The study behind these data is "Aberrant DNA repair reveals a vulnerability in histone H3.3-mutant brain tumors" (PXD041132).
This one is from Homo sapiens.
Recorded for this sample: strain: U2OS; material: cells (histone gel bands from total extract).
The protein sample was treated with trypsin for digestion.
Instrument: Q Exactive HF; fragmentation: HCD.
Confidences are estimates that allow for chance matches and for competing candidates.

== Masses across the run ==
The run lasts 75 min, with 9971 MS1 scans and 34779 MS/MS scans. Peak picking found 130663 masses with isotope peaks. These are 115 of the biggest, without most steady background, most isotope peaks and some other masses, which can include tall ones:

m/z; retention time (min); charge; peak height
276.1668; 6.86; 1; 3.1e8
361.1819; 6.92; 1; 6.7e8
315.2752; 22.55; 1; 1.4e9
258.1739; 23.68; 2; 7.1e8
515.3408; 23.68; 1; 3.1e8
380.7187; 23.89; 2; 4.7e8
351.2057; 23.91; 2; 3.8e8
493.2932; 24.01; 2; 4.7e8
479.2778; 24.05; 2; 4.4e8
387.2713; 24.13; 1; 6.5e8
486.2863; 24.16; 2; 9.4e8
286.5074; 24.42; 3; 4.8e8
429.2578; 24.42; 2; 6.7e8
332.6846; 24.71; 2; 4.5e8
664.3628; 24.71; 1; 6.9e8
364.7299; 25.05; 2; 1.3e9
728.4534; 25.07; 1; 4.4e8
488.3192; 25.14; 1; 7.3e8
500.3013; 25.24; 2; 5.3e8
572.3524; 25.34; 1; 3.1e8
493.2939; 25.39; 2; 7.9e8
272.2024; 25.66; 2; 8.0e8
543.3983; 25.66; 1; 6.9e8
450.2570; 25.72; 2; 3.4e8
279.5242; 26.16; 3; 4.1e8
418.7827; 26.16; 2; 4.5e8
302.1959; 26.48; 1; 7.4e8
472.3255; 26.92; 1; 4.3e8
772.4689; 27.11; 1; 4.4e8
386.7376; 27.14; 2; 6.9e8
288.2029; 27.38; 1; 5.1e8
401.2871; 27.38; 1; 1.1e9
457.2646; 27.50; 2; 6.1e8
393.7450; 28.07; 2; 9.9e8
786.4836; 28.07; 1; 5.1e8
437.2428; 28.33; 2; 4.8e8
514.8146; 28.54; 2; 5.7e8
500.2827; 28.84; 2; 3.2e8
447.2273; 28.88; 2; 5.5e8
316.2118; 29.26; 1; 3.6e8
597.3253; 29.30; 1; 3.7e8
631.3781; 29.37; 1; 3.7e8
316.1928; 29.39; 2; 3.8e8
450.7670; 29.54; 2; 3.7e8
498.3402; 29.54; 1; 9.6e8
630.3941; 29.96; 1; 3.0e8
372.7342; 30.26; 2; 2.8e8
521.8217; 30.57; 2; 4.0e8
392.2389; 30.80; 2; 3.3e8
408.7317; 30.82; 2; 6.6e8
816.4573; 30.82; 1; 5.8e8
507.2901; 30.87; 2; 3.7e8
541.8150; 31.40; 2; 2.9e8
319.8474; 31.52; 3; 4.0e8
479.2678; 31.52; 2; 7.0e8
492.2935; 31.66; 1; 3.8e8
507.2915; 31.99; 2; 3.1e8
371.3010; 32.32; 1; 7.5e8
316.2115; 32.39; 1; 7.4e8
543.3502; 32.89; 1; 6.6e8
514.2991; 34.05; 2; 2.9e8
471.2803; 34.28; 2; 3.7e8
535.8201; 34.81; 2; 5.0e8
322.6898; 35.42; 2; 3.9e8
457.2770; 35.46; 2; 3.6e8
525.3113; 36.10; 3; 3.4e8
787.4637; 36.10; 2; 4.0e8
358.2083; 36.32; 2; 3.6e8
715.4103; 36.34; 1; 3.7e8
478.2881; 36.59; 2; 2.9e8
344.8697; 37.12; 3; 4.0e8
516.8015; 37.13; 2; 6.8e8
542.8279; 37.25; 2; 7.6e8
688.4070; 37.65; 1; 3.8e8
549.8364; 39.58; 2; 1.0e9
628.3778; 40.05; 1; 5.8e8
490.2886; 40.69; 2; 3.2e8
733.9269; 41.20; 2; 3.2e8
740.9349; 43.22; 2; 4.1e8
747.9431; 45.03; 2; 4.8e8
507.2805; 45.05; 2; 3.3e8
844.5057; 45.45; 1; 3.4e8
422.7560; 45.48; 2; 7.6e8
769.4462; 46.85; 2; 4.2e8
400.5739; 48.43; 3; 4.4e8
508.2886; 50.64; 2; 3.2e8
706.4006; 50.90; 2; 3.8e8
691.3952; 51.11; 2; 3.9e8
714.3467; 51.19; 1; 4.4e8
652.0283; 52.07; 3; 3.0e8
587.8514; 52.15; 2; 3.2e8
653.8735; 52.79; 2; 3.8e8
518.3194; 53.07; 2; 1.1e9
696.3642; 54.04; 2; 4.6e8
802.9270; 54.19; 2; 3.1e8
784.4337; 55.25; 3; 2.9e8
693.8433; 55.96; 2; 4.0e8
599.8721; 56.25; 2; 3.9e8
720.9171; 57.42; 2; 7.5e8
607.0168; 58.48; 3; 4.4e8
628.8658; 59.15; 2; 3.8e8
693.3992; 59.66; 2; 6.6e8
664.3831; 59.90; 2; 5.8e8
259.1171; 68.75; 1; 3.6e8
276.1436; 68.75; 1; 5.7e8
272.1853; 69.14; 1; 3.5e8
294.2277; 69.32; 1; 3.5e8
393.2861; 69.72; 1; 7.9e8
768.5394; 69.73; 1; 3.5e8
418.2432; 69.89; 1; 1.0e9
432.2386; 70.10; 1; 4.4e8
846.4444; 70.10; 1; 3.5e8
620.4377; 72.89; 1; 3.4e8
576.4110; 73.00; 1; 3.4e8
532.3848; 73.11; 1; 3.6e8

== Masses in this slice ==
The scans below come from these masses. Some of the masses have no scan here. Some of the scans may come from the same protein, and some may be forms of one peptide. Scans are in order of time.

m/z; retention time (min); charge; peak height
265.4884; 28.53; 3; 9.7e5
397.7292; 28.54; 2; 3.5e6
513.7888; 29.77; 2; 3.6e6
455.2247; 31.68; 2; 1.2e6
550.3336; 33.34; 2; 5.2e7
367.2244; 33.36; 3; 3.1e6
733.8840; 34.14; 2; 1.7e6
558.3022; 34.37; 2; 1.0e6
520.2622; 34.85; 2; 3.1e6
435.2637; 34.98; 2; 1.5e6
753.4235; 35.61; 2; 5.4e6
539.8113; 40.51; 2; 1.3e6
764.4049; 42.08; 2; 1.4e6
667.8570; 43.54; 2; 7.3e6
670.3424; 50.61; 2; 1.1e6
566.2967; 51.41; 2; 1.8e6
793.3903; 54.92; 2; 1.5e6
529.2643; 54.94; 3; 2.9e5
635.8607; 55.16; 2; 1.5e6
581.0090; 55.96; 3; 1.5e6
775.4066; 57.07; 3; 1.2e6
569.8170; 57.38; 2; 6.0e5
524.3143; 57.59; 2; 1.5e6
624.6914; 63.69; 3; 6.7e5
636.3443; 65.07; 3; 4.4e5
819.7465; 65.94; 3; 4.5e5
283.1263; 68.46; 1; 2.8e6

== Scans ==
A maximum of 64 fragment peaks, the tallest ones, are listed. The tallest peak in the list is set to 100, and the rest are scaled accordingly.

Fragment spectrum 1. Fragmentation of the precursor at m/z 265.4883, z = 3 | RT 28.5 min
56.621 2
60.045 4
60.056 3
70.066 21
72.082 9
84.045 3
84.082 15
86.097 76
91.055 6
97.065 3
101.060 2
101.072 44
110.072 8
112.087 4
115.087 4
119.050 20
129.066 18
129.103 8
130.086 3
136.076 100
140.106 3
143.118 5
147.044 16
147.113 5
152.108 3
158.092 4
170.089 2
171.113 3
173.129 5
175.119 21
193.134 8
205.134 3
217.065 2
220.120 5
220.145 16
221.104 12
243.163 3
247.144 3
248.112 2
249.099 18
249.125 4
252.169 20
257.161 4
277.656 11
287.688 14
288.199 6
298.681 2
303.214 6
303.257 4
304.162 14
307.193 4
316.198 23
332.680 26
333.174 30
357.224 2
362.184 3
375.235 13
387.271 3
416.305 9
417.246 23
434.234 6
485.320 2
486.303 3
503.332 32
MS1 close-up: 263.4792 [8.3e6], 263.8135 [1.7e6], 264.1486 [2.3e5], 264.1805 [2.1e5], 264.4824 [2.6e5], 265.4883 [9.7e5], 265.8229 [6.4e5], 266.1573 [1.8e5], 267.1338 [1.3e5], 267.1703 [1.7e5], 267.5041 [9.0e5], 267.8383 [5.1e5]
Peak identities: imm. S 60.05; imm. K-NH3 84.08; imm. L/I 86.10; internal GA-CO 101.07; imm. R-NH3 112.09; internal GA 129.07; y1-H2O+ 129.10; y1-NH3+ 130.09; imm. Y 136.08; y1+ 147.11; y4-H2O++ 243.16; y4++ 252.17; y5++ 287.69; y2+ 303.21; y6-H2O++ 307.19; y6++ 316.20; internal SLR 357.22; y4-H2O+ 485.32; y4-NH3+ 486.30; y4+ 503.33
Call: YGASLRK
Confidence: near certain
Source protein: Large ribosomal subunit protein eL43 (RPL37A, P61513)

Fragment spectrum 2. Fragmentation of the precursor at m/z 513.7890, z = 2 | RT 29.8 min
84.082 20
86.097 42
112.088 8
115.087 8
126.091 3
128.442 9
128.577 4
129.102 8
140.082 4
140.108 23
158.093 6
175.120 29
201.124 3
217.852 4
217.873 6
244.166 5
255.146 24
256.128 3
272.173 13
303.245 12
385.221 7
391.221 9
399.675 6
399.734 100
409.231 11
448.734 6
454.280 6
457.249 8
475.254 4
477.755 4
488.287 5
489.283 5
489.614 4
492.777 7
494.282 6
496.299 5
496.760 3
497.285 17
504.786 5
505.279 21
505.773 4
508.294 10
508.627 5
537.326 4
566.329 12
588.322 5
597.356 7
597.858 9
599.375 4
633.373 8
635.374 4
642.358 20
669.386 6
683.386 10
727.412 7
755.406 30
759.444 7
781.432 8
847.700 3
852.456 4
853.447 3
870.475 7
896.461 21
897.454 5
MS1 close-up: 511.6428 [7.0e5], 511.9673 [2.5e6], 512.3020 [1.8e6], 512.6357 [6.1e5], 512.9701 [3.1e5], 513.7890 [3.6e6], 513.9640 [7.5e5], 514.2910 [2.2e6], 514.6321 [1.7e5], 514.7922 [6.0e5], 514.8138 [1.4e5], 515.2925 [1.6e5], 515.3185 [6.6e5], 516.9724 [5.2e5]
Peak identities: imm. L/I 86.10; imm. R-NH3 112.09; y1-NH3+ 158.09; y1+ 175.12; a2+ 201.12; y2-NH3+ 255.15; y2+ 272.17; b3+ 385.22; y6-NH3++ 391.22; y6++ 399.73; y7-NH3++ 448.73; y7++ 457.25; precursor-H2O++ 504.79; precursor-NH3++ 505.28; y5+ 642.36; a6+ 727.41; b6+ 755.41; y6-NH3+ 781.43; b7+ 852.46; y7-NH3+ 896.46
Call: IDREGK[Propionyl]PR
Confidence: very likely
Source protein: Small ribosomal subunit protein eS12 (RPS12, P25398)

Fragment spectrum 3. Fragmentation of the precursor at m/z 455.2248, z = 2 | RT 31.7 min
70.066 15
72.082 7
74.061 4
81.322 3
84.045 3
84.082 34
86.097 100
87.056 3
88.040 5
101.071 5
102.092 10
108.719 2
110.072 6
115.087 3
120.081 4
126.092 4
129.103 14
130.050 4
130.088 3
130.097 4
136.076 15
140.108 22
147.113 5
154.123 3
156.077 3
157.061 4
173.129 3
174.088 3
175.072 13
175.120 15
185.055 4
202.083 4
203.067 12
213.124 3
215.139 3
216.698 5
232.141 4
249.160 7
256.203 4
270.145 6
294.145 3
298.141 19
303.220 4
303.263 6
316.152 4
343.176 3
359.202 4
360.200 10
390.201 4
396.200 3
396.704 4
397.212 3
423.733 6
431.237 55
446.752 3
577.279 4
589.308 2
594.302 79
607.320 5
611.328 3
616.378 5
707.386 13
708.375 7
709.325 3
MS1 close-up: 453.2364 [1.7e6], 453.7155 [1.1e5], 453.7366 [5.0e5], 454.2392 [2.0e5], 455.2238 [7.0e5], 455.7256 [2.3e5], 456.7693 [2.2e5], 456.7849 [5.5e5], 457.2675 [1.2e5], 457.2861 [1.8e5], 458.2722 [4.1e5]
Peak identities: imm. Q-NH3 84.05; imm. L/I 86.10; a1+ 88.04; imm. Q 101.07; imm. Y 136.08; a2+ 175.07; y1+ 175.12; b2-H2O+ 185.06; b2+ 203.07; y2+ 232.14; b3-H2O+ 298.14; b3+ 316.15; y3-NH3+ 343.18; y3+ 360.20; y4+ 431.24; y5-NH3+ 577.28; y5+ 594.30; y6+ 707.39
Call: DSLYAQGR
Confidence: near certain
Source protein: Ribosomal protein eL42-like (RPL36AL, Q969Q0)

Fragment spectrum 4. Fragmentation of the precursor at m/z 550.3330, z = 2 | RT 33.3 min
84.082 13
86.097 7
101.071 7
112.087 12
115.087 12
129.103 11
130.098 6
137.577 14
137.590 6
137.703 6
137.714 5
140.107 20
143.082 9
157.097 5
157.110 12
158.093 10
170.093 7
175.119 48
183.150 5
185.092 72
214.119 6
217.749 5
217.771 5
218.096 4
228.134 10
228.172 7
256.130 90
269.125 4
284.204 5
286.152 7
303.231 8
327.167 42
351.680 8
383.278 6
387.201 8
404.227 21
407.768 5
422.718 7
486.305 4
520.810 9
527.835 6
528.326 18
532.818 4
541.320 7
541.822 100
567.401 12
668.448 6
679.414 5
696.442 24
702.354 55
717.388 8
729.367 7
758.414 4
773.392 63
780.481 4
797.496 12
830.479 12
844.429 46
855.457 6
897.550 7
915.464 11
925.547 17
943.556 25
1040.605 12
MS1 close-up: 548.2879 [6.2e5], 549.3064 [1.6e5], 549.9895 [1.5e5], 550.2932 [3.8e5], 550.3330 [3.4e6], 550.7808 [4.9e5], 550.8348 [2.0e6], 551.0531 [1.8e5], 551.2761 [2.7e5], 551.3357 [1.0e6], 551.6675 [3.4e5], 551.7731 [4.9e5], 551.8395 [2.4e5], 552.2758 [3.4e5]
Peak identities: imm. L/I 86.10; imm. Q 101.07; imm. R-NH3 112.09; y1-H2O+ 157.11; y1-NH3+ 158.09; y1+ 175.12; b4++ 284.20; y2-NH3+ 286.15; b3+ 383.28; y3-NH3+ 387.20; y3+ 404.23; precursor-H2O++ 541.32; precursor-NH3++ 541.82; b4+ 567.40; a5+ 668.45; b5-NH3+ 679.41; b5+ 696.44; y5+ 717.39; b6+ 797.50; y6+ 830.48; a7+ 897.55; b7+ 925.55; y7+ 943.56
Call: RIIK[Propionyl]ETQR
Confidence: very likely
Source protein: Ubiquitin-conjugating enzyme E2 N (UBE2N, P61088) (or a close relative)

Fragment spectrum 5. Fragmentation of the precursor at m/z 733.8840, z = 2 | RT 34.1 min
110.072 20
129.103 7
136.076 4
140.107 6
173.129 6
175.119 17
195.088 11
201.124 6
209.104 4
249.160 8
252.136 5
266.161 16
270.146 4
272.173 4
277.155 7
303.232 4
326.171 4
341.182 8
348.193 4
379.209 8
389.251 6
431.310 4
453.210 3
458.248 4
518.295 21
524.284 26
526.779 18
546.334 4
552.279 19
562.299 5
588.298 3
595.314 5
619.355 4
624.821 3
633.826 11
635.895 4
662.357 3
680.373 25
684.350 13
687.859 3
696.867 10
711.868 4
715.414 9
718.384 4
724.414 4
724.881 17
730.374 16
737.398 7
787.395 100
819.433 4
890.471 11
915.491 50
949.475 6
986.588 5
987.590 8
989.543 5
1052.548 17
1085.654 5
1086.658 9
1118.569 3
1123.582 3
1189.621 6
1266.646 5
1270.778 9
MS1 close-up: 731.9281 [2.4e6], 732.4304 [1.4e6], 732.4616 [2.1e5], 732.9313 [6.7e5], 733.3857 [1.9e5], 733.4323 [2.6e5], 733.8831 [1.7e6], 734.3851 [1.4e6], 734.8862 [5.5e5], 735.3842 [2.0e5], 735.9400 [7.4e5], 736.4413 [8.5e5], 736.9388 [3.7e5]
Peak identities: none
Call: unidentified

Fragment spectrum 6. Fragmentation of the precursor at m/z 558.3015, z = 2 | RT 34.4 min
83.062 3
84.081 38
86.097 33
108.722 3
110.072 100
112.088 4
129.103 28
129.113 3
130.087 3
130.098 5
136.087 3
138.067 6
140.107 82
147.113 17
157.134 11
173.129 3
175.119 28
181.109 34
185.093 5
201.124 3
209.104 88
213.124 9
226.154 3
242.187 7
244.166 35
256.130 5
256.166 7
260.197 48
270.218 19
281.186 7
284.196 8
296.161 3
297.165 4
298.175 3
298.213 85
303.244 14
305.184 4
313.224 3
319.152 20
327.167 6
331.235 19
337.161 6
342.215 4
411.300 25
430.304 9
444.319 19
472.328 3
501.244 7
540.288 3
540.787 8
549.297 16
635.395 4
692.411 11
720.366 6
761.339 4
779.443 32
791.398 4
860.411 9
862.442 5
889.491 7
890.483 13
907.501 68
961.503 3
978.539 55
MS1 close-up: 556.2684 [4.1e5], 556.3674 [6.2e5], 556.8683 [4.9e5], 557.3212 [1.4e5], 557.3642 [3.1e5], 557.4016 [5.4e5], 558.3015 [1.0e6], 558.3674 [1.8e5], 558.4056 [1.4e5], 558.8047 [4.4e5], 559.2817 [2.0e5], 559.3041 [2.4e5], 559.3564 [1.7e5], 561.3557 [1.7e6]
Peak identities: imm. L/I 86.10; imm. H 110.07; imm. R-NH3 112.09; imm. R 129.11; y1+ 175.12; a2+ 181.11; b2+ 209.10; internal LK[Propionyl]-CO 270.22; internal LK[Propionyl] 298.21; b3-H2O+ 319.15; b3+ 337.16; y2-NH3+ 342.22; y3+ 472.33; precursor-H2O++ 549.30; y4+ 635.40; y5+ 692.41; y6+ 779.44; y7-H2O+ 889.49; y7-NH3+ 890.48; y7+ 907.50; y8-NH3+ 961.50; y8+ 978.54
Call: HAQSGYLK[Propionyl]R
Confidence: very likely
Source protein: Syntaxin-16 (STX16, O14662)

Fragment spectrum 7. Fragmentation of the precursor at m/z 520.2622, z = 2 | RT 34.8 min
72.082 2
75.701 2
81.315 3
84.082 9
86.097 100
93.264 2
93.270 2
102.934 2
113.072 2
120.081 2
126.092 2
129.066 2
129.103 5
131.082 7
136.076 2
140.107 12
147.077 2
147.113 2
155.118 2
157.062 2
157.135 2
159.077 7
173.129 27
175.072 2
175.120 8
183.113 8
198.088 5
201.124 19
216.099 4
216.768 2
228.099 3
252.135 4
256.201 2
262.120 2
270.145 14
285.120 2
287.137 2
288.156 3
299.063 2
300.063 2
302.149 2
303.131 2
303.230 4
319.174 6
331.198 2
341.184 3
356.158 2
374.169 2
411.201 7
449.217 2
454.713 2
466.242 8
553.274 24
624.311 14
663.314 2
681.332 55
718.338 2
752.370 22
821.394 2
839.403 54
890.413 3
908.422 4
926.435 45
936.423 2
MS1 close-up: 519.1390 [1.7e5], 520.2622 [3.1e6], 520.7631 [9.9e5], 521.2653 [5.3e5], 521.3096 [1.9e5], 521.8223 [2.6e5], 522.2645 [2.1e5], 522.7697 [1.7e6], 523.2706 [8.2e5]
Peak identities: imm. L/I 86.10; imm. F 120.08; internal AG 129.07; internal SA-CO 131.08; internal SS-CO 147.08; internal SS-H2O 157.06; internal SA 159.08; a2+ 173.13; internal SS 175.07; y1+ 175.12; b2-H2O+ 183.11; internal SAG-H2O 198.09; b2+ 201.12; internal SAG 216.10; b3-H2O+ 270.15; internal SAGA 287.14; b3+ 288.16; y3-NH3+ 302.15; internal SSAG 303.13; y3+ 319.17; b4-H2O+ 341.18; y9-H2O++ 411.20; y4-NH3+ 449.22; y10-H2O++ 454.71; y4+ 466.24; y5+ 553.27; y6+ 624.31; y7+ 681.33; y8+ 752.37; y9-H2O+ 821.39; y9+ 839.40; y10-H2O+ 908.42; y10+ 926.44
Call: ISSAGASFGSR
Confidence: near certain
Source protein: Keratin, type II cytoskeletal 75 (KRT75, O95678) (or a close relative), a common contaminant

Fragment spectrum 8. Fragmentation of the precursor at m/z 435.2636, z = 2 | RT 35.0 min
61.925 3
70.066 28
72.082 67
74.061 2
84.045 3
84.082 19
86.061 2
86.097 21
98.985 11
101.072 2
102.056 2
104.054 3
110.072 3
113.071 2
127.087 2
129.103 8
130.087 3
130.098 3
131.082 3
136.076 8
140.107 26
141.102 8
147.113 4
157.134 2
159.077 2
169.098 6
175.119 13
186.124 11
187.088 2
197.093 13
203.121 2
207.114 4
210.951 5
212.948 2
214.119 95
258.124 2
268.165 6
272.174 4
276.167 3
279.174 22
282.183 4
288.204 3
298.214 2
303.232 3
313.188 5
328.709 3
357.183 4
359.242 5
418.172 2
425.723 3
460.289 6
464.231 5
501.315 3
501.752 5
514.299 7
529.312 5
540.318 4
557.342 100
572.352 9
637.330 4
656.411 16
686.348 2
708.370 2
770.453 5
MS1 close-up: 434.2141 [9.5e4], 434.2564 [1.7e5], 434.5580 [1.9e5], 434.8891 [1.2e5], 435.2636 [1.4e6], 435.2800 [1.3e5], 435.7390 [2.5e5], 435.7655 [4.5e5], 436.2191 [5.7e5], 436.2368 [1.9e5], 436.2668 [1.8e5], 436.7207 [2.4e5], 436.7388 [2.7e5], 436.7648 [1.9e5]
Peak identities: imm. P 70.07; imm. V 72.08; imm. T 74.06; y1+ 175.12; a2+ 186.12; b2-NH3+ 197.09; b2+ 214.12; y2+ 276.17; y4++ 279.17; internal PK[Propionyl] 282.18; b3+ 313.19; y5++ 328.71; y3+ 460.29; y4-NH3+ 540.32; y4+ 557.34; y5+ 656.41; y6+ 770.45
Call: VNVPK[Propionyl]TR
Confidence: very likely
Source protein: Ribosomal protein eL42-like (RPL36AL, Q969Q0) (or a close relative)

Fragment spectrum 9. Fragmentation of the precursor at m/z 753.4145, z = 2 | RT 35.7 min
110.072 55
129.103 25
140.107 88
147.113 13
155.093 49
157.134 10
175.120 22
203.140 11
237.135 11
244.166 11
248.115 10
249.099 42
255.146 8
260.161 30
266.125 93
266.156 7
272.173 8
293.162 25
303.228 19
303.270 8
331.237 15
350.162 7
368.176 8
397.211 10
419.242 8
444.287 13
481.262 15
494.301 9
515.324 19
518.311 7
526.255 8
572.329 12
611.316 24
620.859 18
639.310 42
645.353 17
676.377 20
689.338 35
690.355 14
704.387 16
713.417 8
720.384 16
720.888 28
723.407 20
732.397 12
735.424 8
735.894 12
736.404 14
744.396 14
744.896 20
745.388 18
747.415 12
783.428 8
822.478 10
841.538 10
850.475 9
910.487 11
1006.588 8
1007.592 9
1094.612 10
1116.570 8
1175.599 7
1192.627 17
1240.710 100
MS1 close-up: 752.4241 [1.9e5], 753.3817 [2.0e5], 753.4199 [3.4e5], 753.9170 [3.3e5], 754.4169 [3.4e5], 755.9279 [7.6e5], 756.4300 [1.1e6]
Peak identities: imm. H 110.07; y1-H2O+ 129.10; y1+ 147.11; b2-H2O+ 248.12; b2-NH3+ 249.10; b2+ 266.13; y2+ 331.24; internal PHK[Propionyl] 419.24; y3+ 494.30; internal PHK[Propionyl]V 518.31; y8++ 572.33; y9++ 620.86; y10-NH3++ 676.38; y5+ 723.41; precursor-NH3++ 744.90; internal PHK[Propionyl]VTQ 747.42; b6+ 783.43; y6+ 822.48; y7+ 1006.59; y7+ M+1 1007.59; b9+ 1175.60; y9+ 1240.71
Call: HQPHK[Propionyl]VTQYK[Propionyl]K
Confidence: very likely
Source protein: Ribosomal protein eL42-like (RPL36AL, Q969Q0) (or a close relative)

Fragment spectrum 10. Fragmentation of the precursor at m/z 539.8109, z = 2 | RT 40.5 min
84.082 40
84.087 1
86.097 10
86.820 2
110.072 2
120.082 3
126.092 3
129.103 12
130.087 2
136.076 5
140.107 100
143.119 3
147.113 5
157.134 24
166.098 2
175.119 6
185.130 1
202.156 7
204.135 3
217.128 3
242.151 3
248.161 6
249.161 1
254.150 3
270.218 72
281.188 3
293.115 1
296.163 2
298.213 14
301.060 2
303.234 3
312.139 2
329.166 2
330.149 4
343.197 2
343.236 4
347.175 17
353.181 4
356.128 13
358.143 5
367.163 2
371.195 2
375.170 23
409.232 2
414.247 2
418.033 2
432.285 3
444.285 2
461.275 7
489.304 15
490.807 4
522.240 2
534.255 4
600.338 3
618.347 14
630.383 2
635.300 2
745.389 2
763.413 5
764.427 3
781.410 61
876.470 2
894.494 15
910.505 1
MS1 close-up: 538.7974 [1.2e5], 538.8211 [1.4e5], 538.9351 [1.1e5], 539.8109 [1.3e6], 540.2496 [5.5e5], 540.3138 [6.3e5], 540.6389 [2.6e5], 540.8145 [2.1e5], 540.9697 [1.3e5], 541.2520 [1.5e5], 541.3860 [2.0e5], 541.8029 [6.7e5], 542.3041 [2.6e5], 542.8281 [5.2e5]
Peak identities: imm. K-NH3 84.08; imm. L/I 86.10; y1-H2O+ 129.10; y1-NH3+ 130.09; imm. Y 136.08; y1+ 147.11; a1+ 157.13; internal GK[Propionyl] 242.15; y2+ 248.16; a2+ 270.22; b2-NH3+ 281.19; internal YE 293.12; b2+ 298.21; internal GK[Propionyl]T 343.20; internal EGK[Propionyl]-H2O 353.18; internal EGK[Propionyl] 371.20; y3+ 432.29; b3+ 461.28; y4+ 489.30; internal YEGK[Propionyl] 534.26; y5-H2O+ 600.34; y5+ 618.35; y6+ 781.41; y7+ 894.49
Call: K[Propionyl]LYEGK[Propionyl]TK
Confidence: very likely
Source protein: Bifunctional phosphoribosylaminoimidazole carboxylase/phosphoribosylaminoimidazole succinocarboxamide synthetase (PAICS, P22234)

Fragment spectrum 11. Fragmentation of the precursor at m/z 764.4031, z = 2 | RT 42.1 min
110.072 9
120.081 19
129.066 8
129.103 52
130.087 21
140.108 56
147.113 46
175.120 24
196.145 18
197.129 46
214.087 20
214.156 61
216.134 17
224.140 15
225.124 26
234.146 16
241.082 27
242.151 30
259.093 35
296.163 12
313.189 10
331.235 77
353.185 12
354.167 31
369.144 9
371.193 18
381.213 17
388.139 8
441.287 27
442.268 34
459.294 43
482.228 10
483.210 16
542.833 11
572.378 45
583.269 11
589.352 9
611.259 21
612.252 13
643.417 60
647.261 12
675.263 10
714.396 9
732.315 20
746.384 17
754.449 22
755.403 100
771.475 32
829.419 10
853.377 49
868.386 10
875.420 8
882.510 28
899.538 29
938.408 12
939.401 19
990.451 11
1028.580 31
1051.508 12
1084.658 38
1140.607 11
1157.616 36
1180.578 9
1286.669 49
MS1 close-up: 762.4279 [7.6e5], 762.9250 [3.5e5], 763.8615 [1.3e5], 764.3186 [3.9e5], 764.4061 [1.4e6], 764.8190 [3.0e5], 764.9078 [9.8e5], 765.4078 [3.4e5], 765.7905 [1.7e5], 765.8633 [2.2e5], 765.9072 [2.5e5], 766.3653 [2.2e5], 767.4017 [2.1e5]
Peak identities: y1-H2O+ 129.10; y1-NH3+ 130.09; y1+ 147.11; a2+ 214.16; b2-H2O+ 224.14; b2-NH3+ 225.12; internal EE-H2O 241.08; b2+ 242.15; internal EE 259.09; internal QK[Propionyl] 313.19; y2+ 331.24; b3-H2O+ 353.19; b3-NH3+ 354.17; b3+ 371.19; internal EEE 388.14; y3-H2O+ 441.29; y3-NH3+ 442.27; y3+ 459.29; b4-H2O+ 482.23; b4-NH3+ 483.21; y4+ 572.38; b5-NH3+ 612.25; y5+ 643.42; y6-NH3+ 754.45; precursor-H2O++ 755.40; y6+ 771.48; y7-NH3+ 882.51; y7+ 899.54; b8-NH3+ 939.40; y8+ 1028.58; b9-H2O+ 1051.51; y9+ 1157.62; y10+ 1286.67
Call: QLEEEQQALQK[Propionyl]K
Confidence: very likely
Source protein: Tropomyosin beta chain (TPM2, P07951)

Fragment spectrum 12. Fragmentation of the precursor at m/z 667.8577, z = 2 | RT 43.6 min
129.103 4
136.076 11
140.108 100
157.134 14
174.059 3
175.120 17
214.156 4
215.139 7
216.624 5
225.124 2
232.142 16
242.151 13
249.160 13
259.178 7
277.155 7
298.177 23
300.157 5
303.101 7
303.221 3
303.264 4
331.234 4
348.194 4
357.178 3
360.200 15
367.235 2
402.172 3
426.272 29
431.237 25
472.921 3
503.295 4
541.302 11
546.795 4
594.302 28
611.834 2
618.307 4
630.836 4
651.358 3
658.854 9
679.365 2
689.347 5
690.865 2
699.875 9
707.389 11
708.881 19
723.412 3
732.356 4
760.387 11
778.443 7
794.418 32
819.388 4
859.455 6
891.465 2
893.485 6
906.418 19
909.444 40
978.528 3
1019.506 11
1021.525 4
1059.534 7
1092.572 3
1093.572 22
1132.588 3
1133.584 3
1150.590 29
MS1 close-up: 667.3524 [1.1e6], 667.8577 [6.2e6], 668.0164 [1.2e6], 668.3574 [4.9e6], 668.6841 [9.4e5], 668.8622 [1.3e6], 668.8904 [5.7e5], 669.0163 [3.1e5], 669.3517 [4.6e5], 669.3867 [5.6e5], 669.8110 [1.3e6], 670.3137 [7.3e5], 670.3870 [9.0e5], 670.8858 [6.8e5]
Against scan 3, the neutral mass is about 425.27 Da heavier. The peaks in common include that scan's y1+, y2+, y3+, y4+, y5+ and y6+.
Peak identities: imm. Y 136.08; a1+ 157.13; y1+ 175.12; a2+ 214.16; b2-NH3+ 225.12; y2+ 232.14; b2+ 242.15; internal LY-CO 249.16; internal LY 277.16; internal K[Propionyl]D 300.16; internal LYA 348.19; internal GK[Propionyl]D 357.18; y3+ 360.20; b3+ 426.27; y4+ 431.24; b4+ 541.30; y5+ 594.30; precursor-H2O++ 658.85; y6+ 707.39; b6-H2O+ 723.41; y7+ 794.42; y8+ 909.44; y9+ 1093.57; y10-H2O+ 1132.59; y10-H2O+ M+1 1133.58; y10+ 1150.59
Call: K[Propionyl]GK[Propionyl]DSLYAQGR
Confidence: likely
Other candidates: [Propionyl]-KGK[Propionyl]DSLYAQGR [long shot]
The doubt is over which residue is modified.
Source protein: Ribosomal protein eL42-like (RPL36AL, Q969Q0)

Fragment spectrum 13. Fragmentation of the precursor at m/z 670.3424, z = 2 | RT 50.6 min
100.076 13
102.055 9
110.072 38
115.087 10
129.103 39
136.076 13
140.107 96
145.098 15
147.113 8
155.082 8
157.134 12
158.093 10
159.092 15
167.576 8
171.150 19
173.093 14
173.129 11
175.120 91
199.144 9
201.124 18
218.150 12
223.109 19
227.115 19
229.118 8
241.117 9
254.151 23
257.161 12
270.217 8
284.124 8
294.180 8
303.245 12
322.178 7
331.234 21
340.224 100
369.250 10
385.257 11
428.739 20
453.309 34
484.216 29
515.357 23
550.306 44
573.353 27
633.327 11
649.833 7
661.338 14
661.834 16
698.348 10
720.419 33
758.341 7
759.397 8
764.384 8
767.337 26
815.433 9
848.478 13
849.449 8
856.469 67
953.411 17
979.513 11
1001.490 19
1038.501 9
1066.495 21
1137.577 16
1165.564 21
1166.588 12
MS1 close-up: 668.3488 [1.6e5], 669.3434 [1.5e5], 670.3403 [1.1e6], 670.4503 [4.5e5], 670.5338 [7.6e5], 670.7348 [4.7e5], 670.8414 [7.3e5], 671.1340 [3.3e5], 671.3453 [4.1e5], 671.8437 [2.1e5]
Peak identities: imm. E 102.06; y1-NH3+ 158.09; imm. W 159.09; y1+ 175.12; y2-NH3+ 257.16; internal PGE 284.12; y7++ 428.74; b4+ 484.22; y9++ 550.31; y4+ 573.35; precursor-H2O++ 661.34; precursor-NH3++ 661.83; b7+ 767.34; y7+ 856.47; b8+ 953.41; a9+ 1038.50; b9+ 1066.50; a10+ 1137.58; b10+ 1165.56
Call: [Gln->pyro-Glu]-QESRPGEWLVR
Confidence: near certain
Source protein: Isoform 3 of Protein HTATIP2 (HTATIP2, Q9BUP3-3) (or a close relative)

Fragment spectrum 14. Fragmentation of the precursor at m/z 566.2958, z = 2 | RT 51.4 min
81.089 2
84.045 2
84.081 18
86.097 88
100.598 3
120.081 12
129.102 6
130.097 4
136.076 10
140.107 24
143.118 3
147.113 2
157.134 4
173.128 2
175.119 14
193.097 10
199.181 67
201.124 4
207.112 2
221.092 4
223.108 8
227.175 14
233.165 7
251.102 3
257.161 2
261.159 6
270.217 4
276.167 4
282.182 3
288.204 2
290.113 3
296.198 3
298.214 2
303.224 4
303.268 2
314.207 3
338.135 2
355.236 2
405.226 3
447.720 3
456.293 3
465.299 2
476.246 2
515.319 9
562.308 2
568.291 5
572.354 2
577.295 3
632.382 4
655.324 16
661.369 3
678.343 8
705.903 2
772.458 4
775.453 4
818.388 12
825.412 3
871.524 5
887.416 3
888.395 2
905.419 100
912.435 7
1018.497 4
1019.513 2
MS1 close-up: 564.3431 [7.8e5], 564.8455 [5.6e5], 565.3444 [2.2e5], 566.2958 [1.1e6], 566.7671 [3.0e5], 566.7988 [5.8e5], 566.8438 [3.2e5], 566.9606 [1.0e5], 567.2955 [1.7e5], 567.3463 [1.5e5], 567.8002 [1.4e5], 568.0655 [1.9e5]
Peak identities: imm. L/I 86.10; imm. Y 136.08; internal IS-CO 173.13; y1+ 175.12; a2+ 199.18; internal IS 201.12; internal SY-CO 223.11; b2+ 227.18; internal SY 251.10; y2-NH3+ 257.16; b3-H2O+ 296.20; b3+ 314.21; internal SYS 338.14; y3+ 405.23; y4+ 568.29; y5+ 655.32; y6+ 818.39; y7-H2O+ 887.42; y7-NH3+ 888.40; y7+ 905.42; y8+ 1018.50
Call: LISYSYMVR
Confidence: near certain
Source protein: Epoxide hydrolase 1 (EPHX1, P07099)

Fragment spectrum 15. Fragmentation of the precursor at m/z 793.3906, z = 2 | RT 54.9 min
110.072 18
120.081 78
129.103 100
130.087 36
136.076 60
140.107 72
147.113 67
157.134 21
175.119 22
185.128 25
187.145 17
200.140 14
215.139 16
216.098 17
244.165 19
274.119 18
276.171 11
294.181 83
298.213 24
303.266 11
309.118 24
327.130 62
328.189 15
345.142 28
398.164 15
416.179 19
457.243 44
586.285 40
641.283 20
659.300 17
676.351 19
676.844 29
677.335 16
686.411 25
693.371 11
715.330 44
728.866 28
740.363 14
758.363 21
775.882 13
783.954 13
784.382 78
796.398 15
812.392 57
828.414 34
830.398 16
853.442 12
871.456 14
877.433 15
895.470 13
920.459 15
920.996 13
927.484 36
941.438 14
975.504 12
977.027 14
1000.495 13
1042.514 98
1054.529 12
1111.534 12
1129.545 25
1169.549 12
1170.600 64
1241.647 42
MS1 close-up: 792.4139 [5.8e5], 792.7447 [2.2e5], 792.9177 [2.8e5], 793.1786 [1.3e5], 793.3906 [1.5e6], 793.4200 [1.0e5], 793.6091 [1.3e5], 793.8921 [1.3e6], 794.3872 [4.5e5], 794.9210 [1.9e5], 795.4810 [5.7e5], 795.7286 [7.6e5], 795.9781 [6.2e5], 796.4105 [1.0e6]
Peak identities: imm. F 120.08; y1-H2O+ 129.10; y1-NH3+ 130.09; imm. Y 136.08; y1+ 147.11; internal AK 200.14; internal SQ 216.10; y2-H2O+ 276.17; y2+ 294.18; b3-H2O+ 327.13; internal DVI 328.19; b3+ 345.14; b4-H2O+ 398.16; b4+ 416.18; y3+ 457.24; y4+ 586.29; b6-H2O+ 641.28; b6+ 659.30; y11-H2O++ 676.35; y11-NH3++ 676.84; y5+ 715.33; y12++ 728.87; b7-H2O+ 740.36; b7+ 758.36; precursor-H2O++ 784.38; y6+ 828.41; b8-H2O+ 853.44; b8+ 871.46; y7+ 927.48; b9+ 1000.50; y8+ 1042.51; b10-H2O+ 1111.53; b10+ 1129.55; y9+ 1170.60; y10+ 1241.65
Call: ESQAKDVIEEYFK
Confidence: near certain
Source protein: Small ribosomal subunit protein eS12 (RPS12, P25398)

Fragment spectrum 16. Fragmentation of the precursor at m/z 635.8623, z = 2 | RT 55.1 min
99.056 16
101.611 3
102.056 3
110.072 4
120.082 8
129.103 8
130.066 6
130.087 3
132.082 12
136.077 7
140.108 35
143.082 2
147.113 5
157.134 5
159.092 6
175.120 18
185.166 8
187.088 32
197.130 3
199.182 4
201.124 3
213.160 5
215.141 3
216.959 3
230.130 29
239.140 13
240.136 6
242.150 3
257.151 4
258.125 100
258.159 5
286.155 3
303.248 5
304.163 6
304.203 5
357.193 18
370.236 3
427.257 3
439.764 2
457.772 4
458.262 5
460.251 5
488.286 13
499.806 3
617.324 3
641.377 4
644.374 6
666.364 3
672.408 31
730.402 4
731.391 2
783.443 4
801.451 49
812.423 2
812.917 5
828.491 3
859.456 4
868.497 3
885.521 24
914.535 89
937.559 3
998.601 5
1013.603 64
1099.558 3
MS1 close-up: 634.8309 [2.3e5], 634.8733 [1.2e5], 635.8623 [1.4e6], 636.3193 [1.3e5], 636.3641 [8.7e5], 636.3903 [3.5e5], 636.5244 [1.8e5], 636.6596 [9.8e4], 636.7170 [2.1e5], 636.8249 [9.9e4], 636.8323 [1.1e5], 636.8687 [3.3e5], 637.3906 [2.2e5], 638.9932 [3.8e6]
Peak identities: imm. E 102.06; imm. W 159.09; y1+ 175.12; internal VL-CO 185.17; internal VL 213.16; a2+ 230.13; b2+ 258.13; y2-H2O+ 286.16; y2+ 304.16; b3+ 357.19; internal LEK[Propionyl] 427.26; y6++ 457.77; y3+ 488.29; y4+ 672.41; b6+ 783.44; y5+ 801.45; y6+ 914.54; y7+ 1013.60
Call: AWVLEK[Propionyl]K[Propionyl]ER
Confidence: very likely
Source protein: 18S rRNA (guanine-N(7))-methyltransferase (BUD23, O43709)

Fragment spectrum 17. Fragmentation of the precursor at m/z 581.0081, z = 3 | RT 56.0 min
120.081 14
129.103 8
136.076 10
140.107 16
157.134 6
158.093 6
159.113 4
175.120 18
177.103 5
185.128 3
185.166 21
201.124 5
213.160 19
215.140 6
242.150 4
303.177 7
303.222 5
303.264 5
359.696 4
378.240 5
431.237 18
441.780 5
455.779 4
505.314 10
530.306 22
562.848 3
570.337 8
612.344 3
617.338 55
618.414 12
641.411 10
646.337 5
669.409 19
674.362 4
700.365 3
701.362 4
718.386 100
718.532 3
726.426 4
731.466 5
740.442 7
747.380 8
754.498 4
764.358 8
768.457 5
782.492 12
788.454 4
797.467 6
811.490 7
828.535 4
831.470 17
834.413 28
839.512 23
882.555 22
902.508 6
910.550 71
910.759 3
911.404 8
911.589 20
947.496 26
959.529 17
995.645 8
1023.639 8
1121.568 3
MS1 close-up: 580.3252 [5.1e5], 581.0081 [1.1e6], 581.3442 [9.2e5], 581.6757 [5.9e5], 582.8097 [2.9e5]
Peak identities: internal AI-CO 157.13; y1-NH3+ 158.09; y1+ 175.12; b3-NH3++ 177.10; internal AI 185.13; internal LS 201.12; internal IT 215.14; internal LGA 242.15; y2+ 303.18; y6++ 359.70; y3+ 431.24; b9++ 455.78; y4+ 530.31; b11++ 562.85; b5+ 570.34; y5+ 617.34; a6+ 641.41; b6+ 669.41; y6-NH3+ 701.36; y6+ 718.39; a7+ 754.50; b7+ 782.49; y7+ 831.47; b8+ 839.51; a9+ 882.56; y8+ 902.51; b9+ 910.55; y9+ 959.53; a10+ 995.65; b10+ 1023.64
Call: VNRLSVLGAITSVQQR
Confidence: near certain
Source protein: Eukaryotic peptide chain release factor subunit 1 (ETF1, P62495)
Probably co-isolated: VLISTDVWAR [z=2] - b2+ 213.16; y5+ 646.34; y6+ 747.38; y7+ 834.41; y8+ 947.50

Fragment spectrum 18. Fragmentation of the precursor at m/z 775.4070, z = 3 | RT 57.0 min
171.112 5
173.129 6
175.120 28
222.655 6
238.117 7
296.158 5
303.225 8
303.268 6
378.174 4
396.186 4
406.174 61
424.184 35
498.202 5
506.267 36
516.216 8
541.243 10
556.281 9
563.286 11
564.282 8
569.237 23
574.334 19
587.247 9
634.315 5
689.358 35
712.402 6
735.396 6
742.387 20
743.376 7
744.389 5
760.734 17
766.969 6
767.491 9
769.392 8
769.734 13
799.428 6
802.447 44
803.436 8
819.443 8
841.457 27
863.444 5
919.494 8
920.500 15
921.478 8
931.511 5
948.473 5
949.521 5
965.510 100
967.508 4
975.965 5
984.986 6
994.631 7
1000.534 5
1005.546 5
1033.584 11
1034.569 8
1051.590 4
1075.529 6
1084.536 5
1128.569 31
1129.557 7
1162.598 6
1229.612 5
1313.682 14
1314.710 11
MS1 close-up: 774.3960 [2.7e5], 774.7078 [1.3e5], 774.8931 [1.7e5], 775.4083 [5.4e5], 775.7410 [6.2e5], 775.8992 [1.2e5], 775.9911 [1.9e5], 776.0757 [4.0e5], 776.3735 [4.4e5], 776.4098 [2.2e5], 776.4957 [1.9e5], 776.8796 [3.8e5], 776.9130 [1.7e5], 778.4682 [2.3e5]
Peak identities: a2+ 173.13; y1+ 175.12; y3++ 222.66; y8++ 506.27; b6+ 712.40; y12++ 742.39; y6-NH3+ 744.39; precursor-H2O+++ 769.39; precursor-NH3+++ 769.73; b7+ 841.46; y14++ 863.44; b8-H2O+ 920.50; b8-NH3+ 921.48; y16-NH3++ 975.97; b9-H2O+ 1033.58; b9-NH3+ 1034.57; b9+ 1051.59; b18++ 1075.53; precursor++ 1162.60; b11+ 1313.68
Call: TVRQNLEPLFDSYTSELRR
Confidence: very likely
Source protein: Keratin, type II cytoskeletal 75 (KRT75, O95678) (or a close relative), a common contaminant

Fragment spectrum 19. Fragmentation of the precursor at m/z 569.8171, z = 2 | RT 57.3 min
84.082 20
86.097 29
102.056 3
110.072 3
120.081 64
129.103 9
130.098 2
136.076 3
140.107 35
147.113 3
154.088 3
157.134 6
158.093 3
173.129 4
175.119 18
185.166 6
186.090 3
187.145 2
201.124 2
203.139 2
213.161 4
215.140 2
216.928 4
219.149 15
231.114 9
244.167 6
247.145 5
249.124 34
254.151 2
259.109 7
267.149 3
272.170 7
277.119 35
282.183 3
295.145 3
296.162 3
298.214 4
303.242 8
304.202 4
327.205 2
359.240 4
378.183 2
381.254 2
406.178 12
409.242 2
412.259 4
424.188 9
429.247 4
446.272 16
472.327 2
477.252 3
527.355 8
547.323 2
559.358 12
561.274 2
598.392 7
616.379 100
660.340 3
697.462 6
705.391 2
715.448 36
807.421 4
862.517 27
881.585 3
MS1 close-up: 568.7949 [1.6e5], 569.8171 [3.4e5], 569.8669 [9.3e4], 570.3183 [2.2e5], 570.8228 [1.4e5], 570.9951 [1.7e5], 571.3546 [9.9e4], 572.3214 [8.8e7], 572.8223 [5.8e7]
Peak identities: imm. L/I 86.10; a1+ 102.06; imm. F 120.08; y1-NH3+ 158.09; internal LS-CO 173.13; y1+ 175.12; internal LS 201.12; internal FV-CO 219.15; internal FV 247.15; a2+ 249.12; b2-H2O+ 259.11; internal FF-CO 267.15; b2+ 277.12; internal FF 295.15; y2+ 359.24; b3-H2O+ 406.18; b3+ 424.19; y3-NH3+ 429.25; y3+ 446.27; y4+ 559.36; y5+ 616.38; y6+ 715.45; y7+ 862.52
Call: EFFVGLSK[Propionyl]R
Confidence: very likely
Source protein: N(G),N(G)-dimethylarginine dimethylaminohydrolase 1 (DDAH1, O94760)

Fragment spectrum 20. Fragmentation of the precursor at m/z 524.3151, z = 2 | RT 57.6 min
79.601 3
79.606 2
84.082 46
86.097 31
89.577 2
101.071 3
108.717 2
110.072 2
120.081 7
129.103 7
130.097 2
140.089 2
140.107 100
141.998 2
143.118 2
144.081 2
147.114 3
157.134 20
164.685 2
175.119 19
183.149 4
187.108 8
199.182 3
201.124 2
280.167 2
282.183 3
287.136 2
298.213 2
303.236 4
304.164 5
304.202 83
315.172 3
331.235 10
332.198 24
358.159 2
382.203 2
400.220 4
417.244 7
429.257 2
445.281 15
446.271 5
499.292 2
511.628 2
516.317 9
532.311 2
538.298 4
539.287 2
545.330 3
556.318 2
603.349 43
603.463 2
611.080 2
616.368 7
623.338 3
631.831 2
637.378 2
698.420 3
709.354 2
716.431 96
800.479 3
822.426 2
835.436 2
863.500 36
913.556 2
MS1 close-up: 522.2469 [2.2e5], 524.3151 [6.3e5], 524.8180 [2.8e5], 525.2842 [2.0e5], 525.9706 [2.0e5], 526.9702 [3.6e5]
Peak identities: imm. L/I 86.10; imm. F 120.08; a1+ 157.13; y1+ 175.12; internal SV 187.11; internal LS 201.12; y2-NH3+ 287.14; y2+ 304.16; a2+ 304.20; b2-NH3+ 315.17; b2+ 332.20; y3-NH3+ 400.22; y3+ 417.24; b3+ 445.28; y4-NH3+ 499.29; y4+ 516.32; b4+ 532.31; y5+ 603.35; y6-H2O+ 698.42; y6+ 716.43; y7+ 863.50
Call: K[Propionyl]FLSVLER
Confidence: very likely
Source protein: Epoxide hydrolase 1 (EPHX1, P07099)

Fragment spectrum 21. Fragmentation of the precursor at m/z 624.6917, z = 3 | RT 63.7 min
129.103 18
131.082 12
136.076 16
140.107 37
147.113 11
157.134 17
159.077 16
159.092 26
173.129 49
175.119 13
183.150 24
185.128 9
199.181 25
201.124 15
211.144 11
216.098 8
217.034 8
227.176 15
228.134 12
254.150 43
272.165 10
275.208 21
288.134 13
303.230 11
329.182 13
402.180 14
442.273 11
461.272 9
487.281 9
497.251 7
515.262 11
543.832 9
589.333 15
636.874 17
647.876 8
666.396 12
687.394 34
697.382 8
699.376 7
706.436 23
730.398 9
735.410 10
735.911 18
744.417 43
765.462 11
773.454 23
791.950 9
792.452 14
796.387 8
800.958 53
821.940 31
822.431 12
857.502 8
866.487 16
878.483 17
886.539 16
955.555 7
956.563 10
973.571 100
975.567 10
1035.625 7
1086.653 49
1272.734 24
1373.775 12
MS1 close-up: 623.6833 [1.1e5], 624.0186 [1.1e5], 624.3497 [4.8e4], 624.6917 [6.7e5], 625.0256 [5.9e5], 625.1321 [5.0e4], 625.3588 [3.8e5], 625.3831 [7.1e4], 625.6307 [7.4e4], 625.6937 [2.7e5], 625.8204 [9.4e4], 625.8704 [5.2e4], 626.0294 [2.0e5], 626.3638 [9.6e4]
Peak identities: y1-H2O+ 129.10; a2+ 131.08; y1+ 147.11; b2+ 159.08; imm. W 159.09; internal SI-CO 173.13; internal IL-CO 199.18; internal SI 201.12; internal NT 216.10; internal IL 227.18; internal LN 228.13; b3-H2O+ 254.15; b3+ 272.17; y2+ 275.21; internal TW 288.13; internal LNT 329.18; internal NTW 402.18; y4+ 461.27; internal LNTW 515.26; y9++ 543.83; y5+ 589.33; y10++ 636.87; y11++ 687.39; y12-H2O++ 735.41; y12-NH3++ 735.91; y12++ 744.42; y6+ 773.45; y13-H2O++ 791.95; y13-NH3++ 792.45; y13++ 800.96; y14++ 857.50; y7+ 886.54; y8-H2O+ 955.56; y8+ 973.57; y9+ 1086.65; y10+ 1272.73; y11+ 1373.78
Call: ASILNTWISLK[Propionyl]QADKK
Confidence: very likely
Source protein: Bifunctional phosphoribosylaminoimidazole carboxylase/phosphoribosylaminoimidazole succinocarboxamide synthetase (PAICS, P22234)

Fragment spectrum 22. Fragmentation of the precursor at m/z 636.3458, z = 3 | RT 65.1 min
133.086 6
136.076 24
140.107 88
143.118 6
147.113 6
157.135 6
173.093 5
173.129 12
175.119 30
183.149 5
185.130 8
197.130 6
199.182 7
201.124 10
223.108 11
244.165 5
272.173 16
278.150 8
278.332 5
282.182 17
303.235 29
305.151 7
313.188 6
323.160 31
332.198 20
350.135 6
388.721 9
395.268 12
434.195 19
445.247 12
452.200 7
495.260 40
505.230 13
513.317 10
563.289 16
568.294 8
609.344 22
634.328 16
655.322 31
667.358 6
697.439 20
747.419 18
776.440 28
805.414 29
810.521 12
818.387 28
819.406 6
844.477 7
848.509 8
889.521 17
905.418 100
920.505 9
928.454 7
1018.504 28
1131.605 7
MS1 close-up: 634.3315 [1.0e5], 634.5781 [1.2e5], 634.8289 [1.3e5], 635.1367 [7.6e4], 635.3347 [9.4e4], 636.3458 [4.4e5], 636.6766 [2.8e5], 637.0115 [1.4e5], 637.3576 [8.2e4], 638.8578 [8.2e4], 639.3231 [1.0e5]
Against scan 14, this peptide measures about 775.44 Da heavier. Shared peaks include scan 14's y1+, y4+, y5+, y6+, y7+ and y8+.
Peak identities: imm. Y 136.08; y1+ 175.12; b2+ 332.20; b5++ 388.72; internal PK[Propionyl]L 395.27; internal K[Propionyl]YP 445.25; b3+ 495.26; y4+ 568.29; y5+ 655.32; b5+ 776.44; y6+ 818.39; b6+ 889.52; y7+ 905.42; y8+ 1018.50
Call: FK[Propionyl]YPK[Propionyl]LISYSYMVR
Confidence: very likely
Source protein: Epoxide hydrolase 1 (EPHX1, P07099)

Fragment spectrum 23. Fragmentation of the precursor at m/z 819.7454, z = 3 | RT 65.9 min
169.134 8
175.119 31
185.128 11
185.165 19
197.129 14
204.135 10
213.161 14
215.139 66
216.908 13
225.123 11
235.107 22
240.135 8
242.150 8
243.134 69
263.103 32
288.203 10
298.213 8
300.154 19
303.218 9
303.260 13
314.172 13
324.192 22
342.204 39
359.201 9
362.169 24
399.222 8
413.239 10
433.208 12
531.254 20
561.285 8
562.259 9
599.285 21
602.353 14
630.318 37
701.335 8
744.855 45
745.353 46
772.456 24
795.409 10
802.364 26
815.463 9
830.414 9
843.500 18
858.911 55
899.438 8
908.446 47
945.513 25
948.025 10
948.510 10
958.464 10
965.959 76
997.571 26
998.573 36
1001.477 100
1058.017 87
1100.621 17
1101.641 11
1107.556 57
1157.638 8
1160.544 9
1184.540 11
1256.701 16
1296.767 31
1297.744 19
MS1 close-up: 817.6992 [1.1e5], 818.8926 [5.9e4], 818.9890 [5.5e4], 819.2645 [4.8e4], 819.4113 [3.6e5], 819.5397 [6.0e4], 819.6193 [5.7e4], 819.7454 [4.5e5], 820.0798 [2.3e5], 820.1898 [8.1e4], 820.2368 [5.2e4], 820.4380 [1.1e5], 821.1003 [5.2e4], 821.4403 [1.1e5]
Peak identities: y1+ 175.12; internal LA 185.13; internal IV-CO 185.17; internal IV 213.16; a2+ 215.14; b2-H2O+ 225.12; b2+ 243.13; internal LAD 300.15; b3-H2O+ 324.19; b3+ 342.20; internal VLAD 399.22; y5+ 531.25; y10++ 630.32; y12++ 744.86; y12++ M+1 745.35; y13++ 802.36; y7+ 830.41; y14++ 858.91; y15-H2O++ 899.44; y15++ 908.45; y16++ 965.96; y17++ 1001.48; y18++ 1058.02; y19++ 1107.56
Call: EIVLADVIDNDSWRLWPSGDR via the M+1 peak
Confidence: near certain
Source protein: Bifunctional phosphoribosylaminoimidazole carboxylase/phosphoribosylaminoimidazole succinocarboxamide synthetase (PAICS, P22234)

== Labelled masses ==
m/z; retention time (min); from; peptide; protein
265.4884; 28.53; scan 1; YGASLRK; RPL37A
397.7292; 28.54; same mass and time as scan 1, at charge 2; YGASLRK; RPL37A
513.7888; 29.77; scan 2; IDREGK[Propionyl]PR; RPS12
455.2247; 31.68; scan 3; DSLYAQGR; RPL36AL
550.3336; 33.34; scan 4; RIIK[Propionyl]ETQR; UBE2N (or a close relative)
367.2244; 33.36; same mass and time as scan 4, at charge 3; RIIK[Propionyl]ETQR; UBE2N (or a close relative)
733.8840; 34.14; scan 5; unlabelled; -
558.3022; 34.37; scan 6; HAQSGYLK[Propionyl]R; STX16
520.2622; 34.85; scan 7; ISSAGASFGSR; KRT75 (or a close relative), a contaminant
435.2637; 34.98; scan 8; VNVPK[Propionyl]TR; RPL36AL (or a close relative)
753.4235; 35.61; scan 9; HQPHK[Propionyl]VTQYK[Propionyl]K; RPL36AL (or a close relative)
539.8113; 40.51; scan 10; K[Propionyl]LYEGK[Propionyl]TK; PAICS
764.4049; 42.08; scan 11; QLEEEQQALQK[Propionyl]K; TPM2
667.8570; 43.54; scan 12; K[Propionyl]GK[Propionyl]DSLYAQGR (site uncertain); RPL36AL
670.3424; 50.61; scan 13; [Gln->pyro-Glu]-QESRPGEWLVR; HTATIP2 (or a close relative)
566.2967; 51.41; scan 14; LISYSYMVR; EPHX1
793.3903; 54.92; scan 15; ESQAKDVIEEYFK; RPS12
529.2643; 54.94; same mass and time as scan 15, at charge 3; ESQAKDVIEEYFK; RPS12
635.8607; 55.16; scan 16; AWVLEK[Propionyl]K[Propionyl]ER; BUD23
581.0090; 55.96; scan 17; VNRLSVLGAITSVQQR; ETF1
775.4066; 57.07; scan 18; TVRQNLEPLFDSYTSELRR; KRT75 (or a close relative), a contaminant
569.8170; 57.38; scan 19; EFFVGLSK[Propionyl]R; DDAH1
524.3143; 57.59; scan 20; K[Propionyl]FLSVLER; EPHX1
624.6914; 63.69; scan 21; ASILNTWISLK[Propionyl]QADKK; PAICS
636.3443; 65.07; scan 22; FK[Propionyl]YPK[Propionyl]LISYSYMVR; EPHX1
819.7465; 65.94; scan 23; EIVLADVIDNDSWRLWPSGDR via the M+1 peak; PAICS
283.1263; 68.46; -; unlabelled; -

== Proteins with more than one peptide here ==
- Scans 2 and 15: 2 peptides of Small ribosomal subunit protein eS12 (RPS12, P25398). These scans cover residues 94-101 and 117-129 of its 132 residues.
- Scans 3, 8, 9 and 12: 4 peptides of Ribosomal protein eL42-like (RPL36AL, Q969Q0). These scans cover residues 2-8 and 18-38 of its 106 residues. 2 of the peptides could also come from a close relative.
- Scans 7 and 18: 2 peptides of Keratin, type II cytoskeletal 75 (KRT75, O95678), a common contaminant. These scans cover residues 50-60 and 191-209 of its 551 residues.
- Scans 10, 21 and 23: 3 peptides of Bifunctional phosphoribosylaminoimidazole carboxylase/phosphoribosylaminoimidazole succinocarboxamide synthetase (PAICS, P22234). These scans cover residues 12-19, 202-222 and 404-419 of its 425 residues.
- Scans 14, 20 and 22: 3 peptides of Epoxide hydrolase 1 (EPHX1, P07099). These scans cover residues 415-428 and 447-454 of its 455 residues.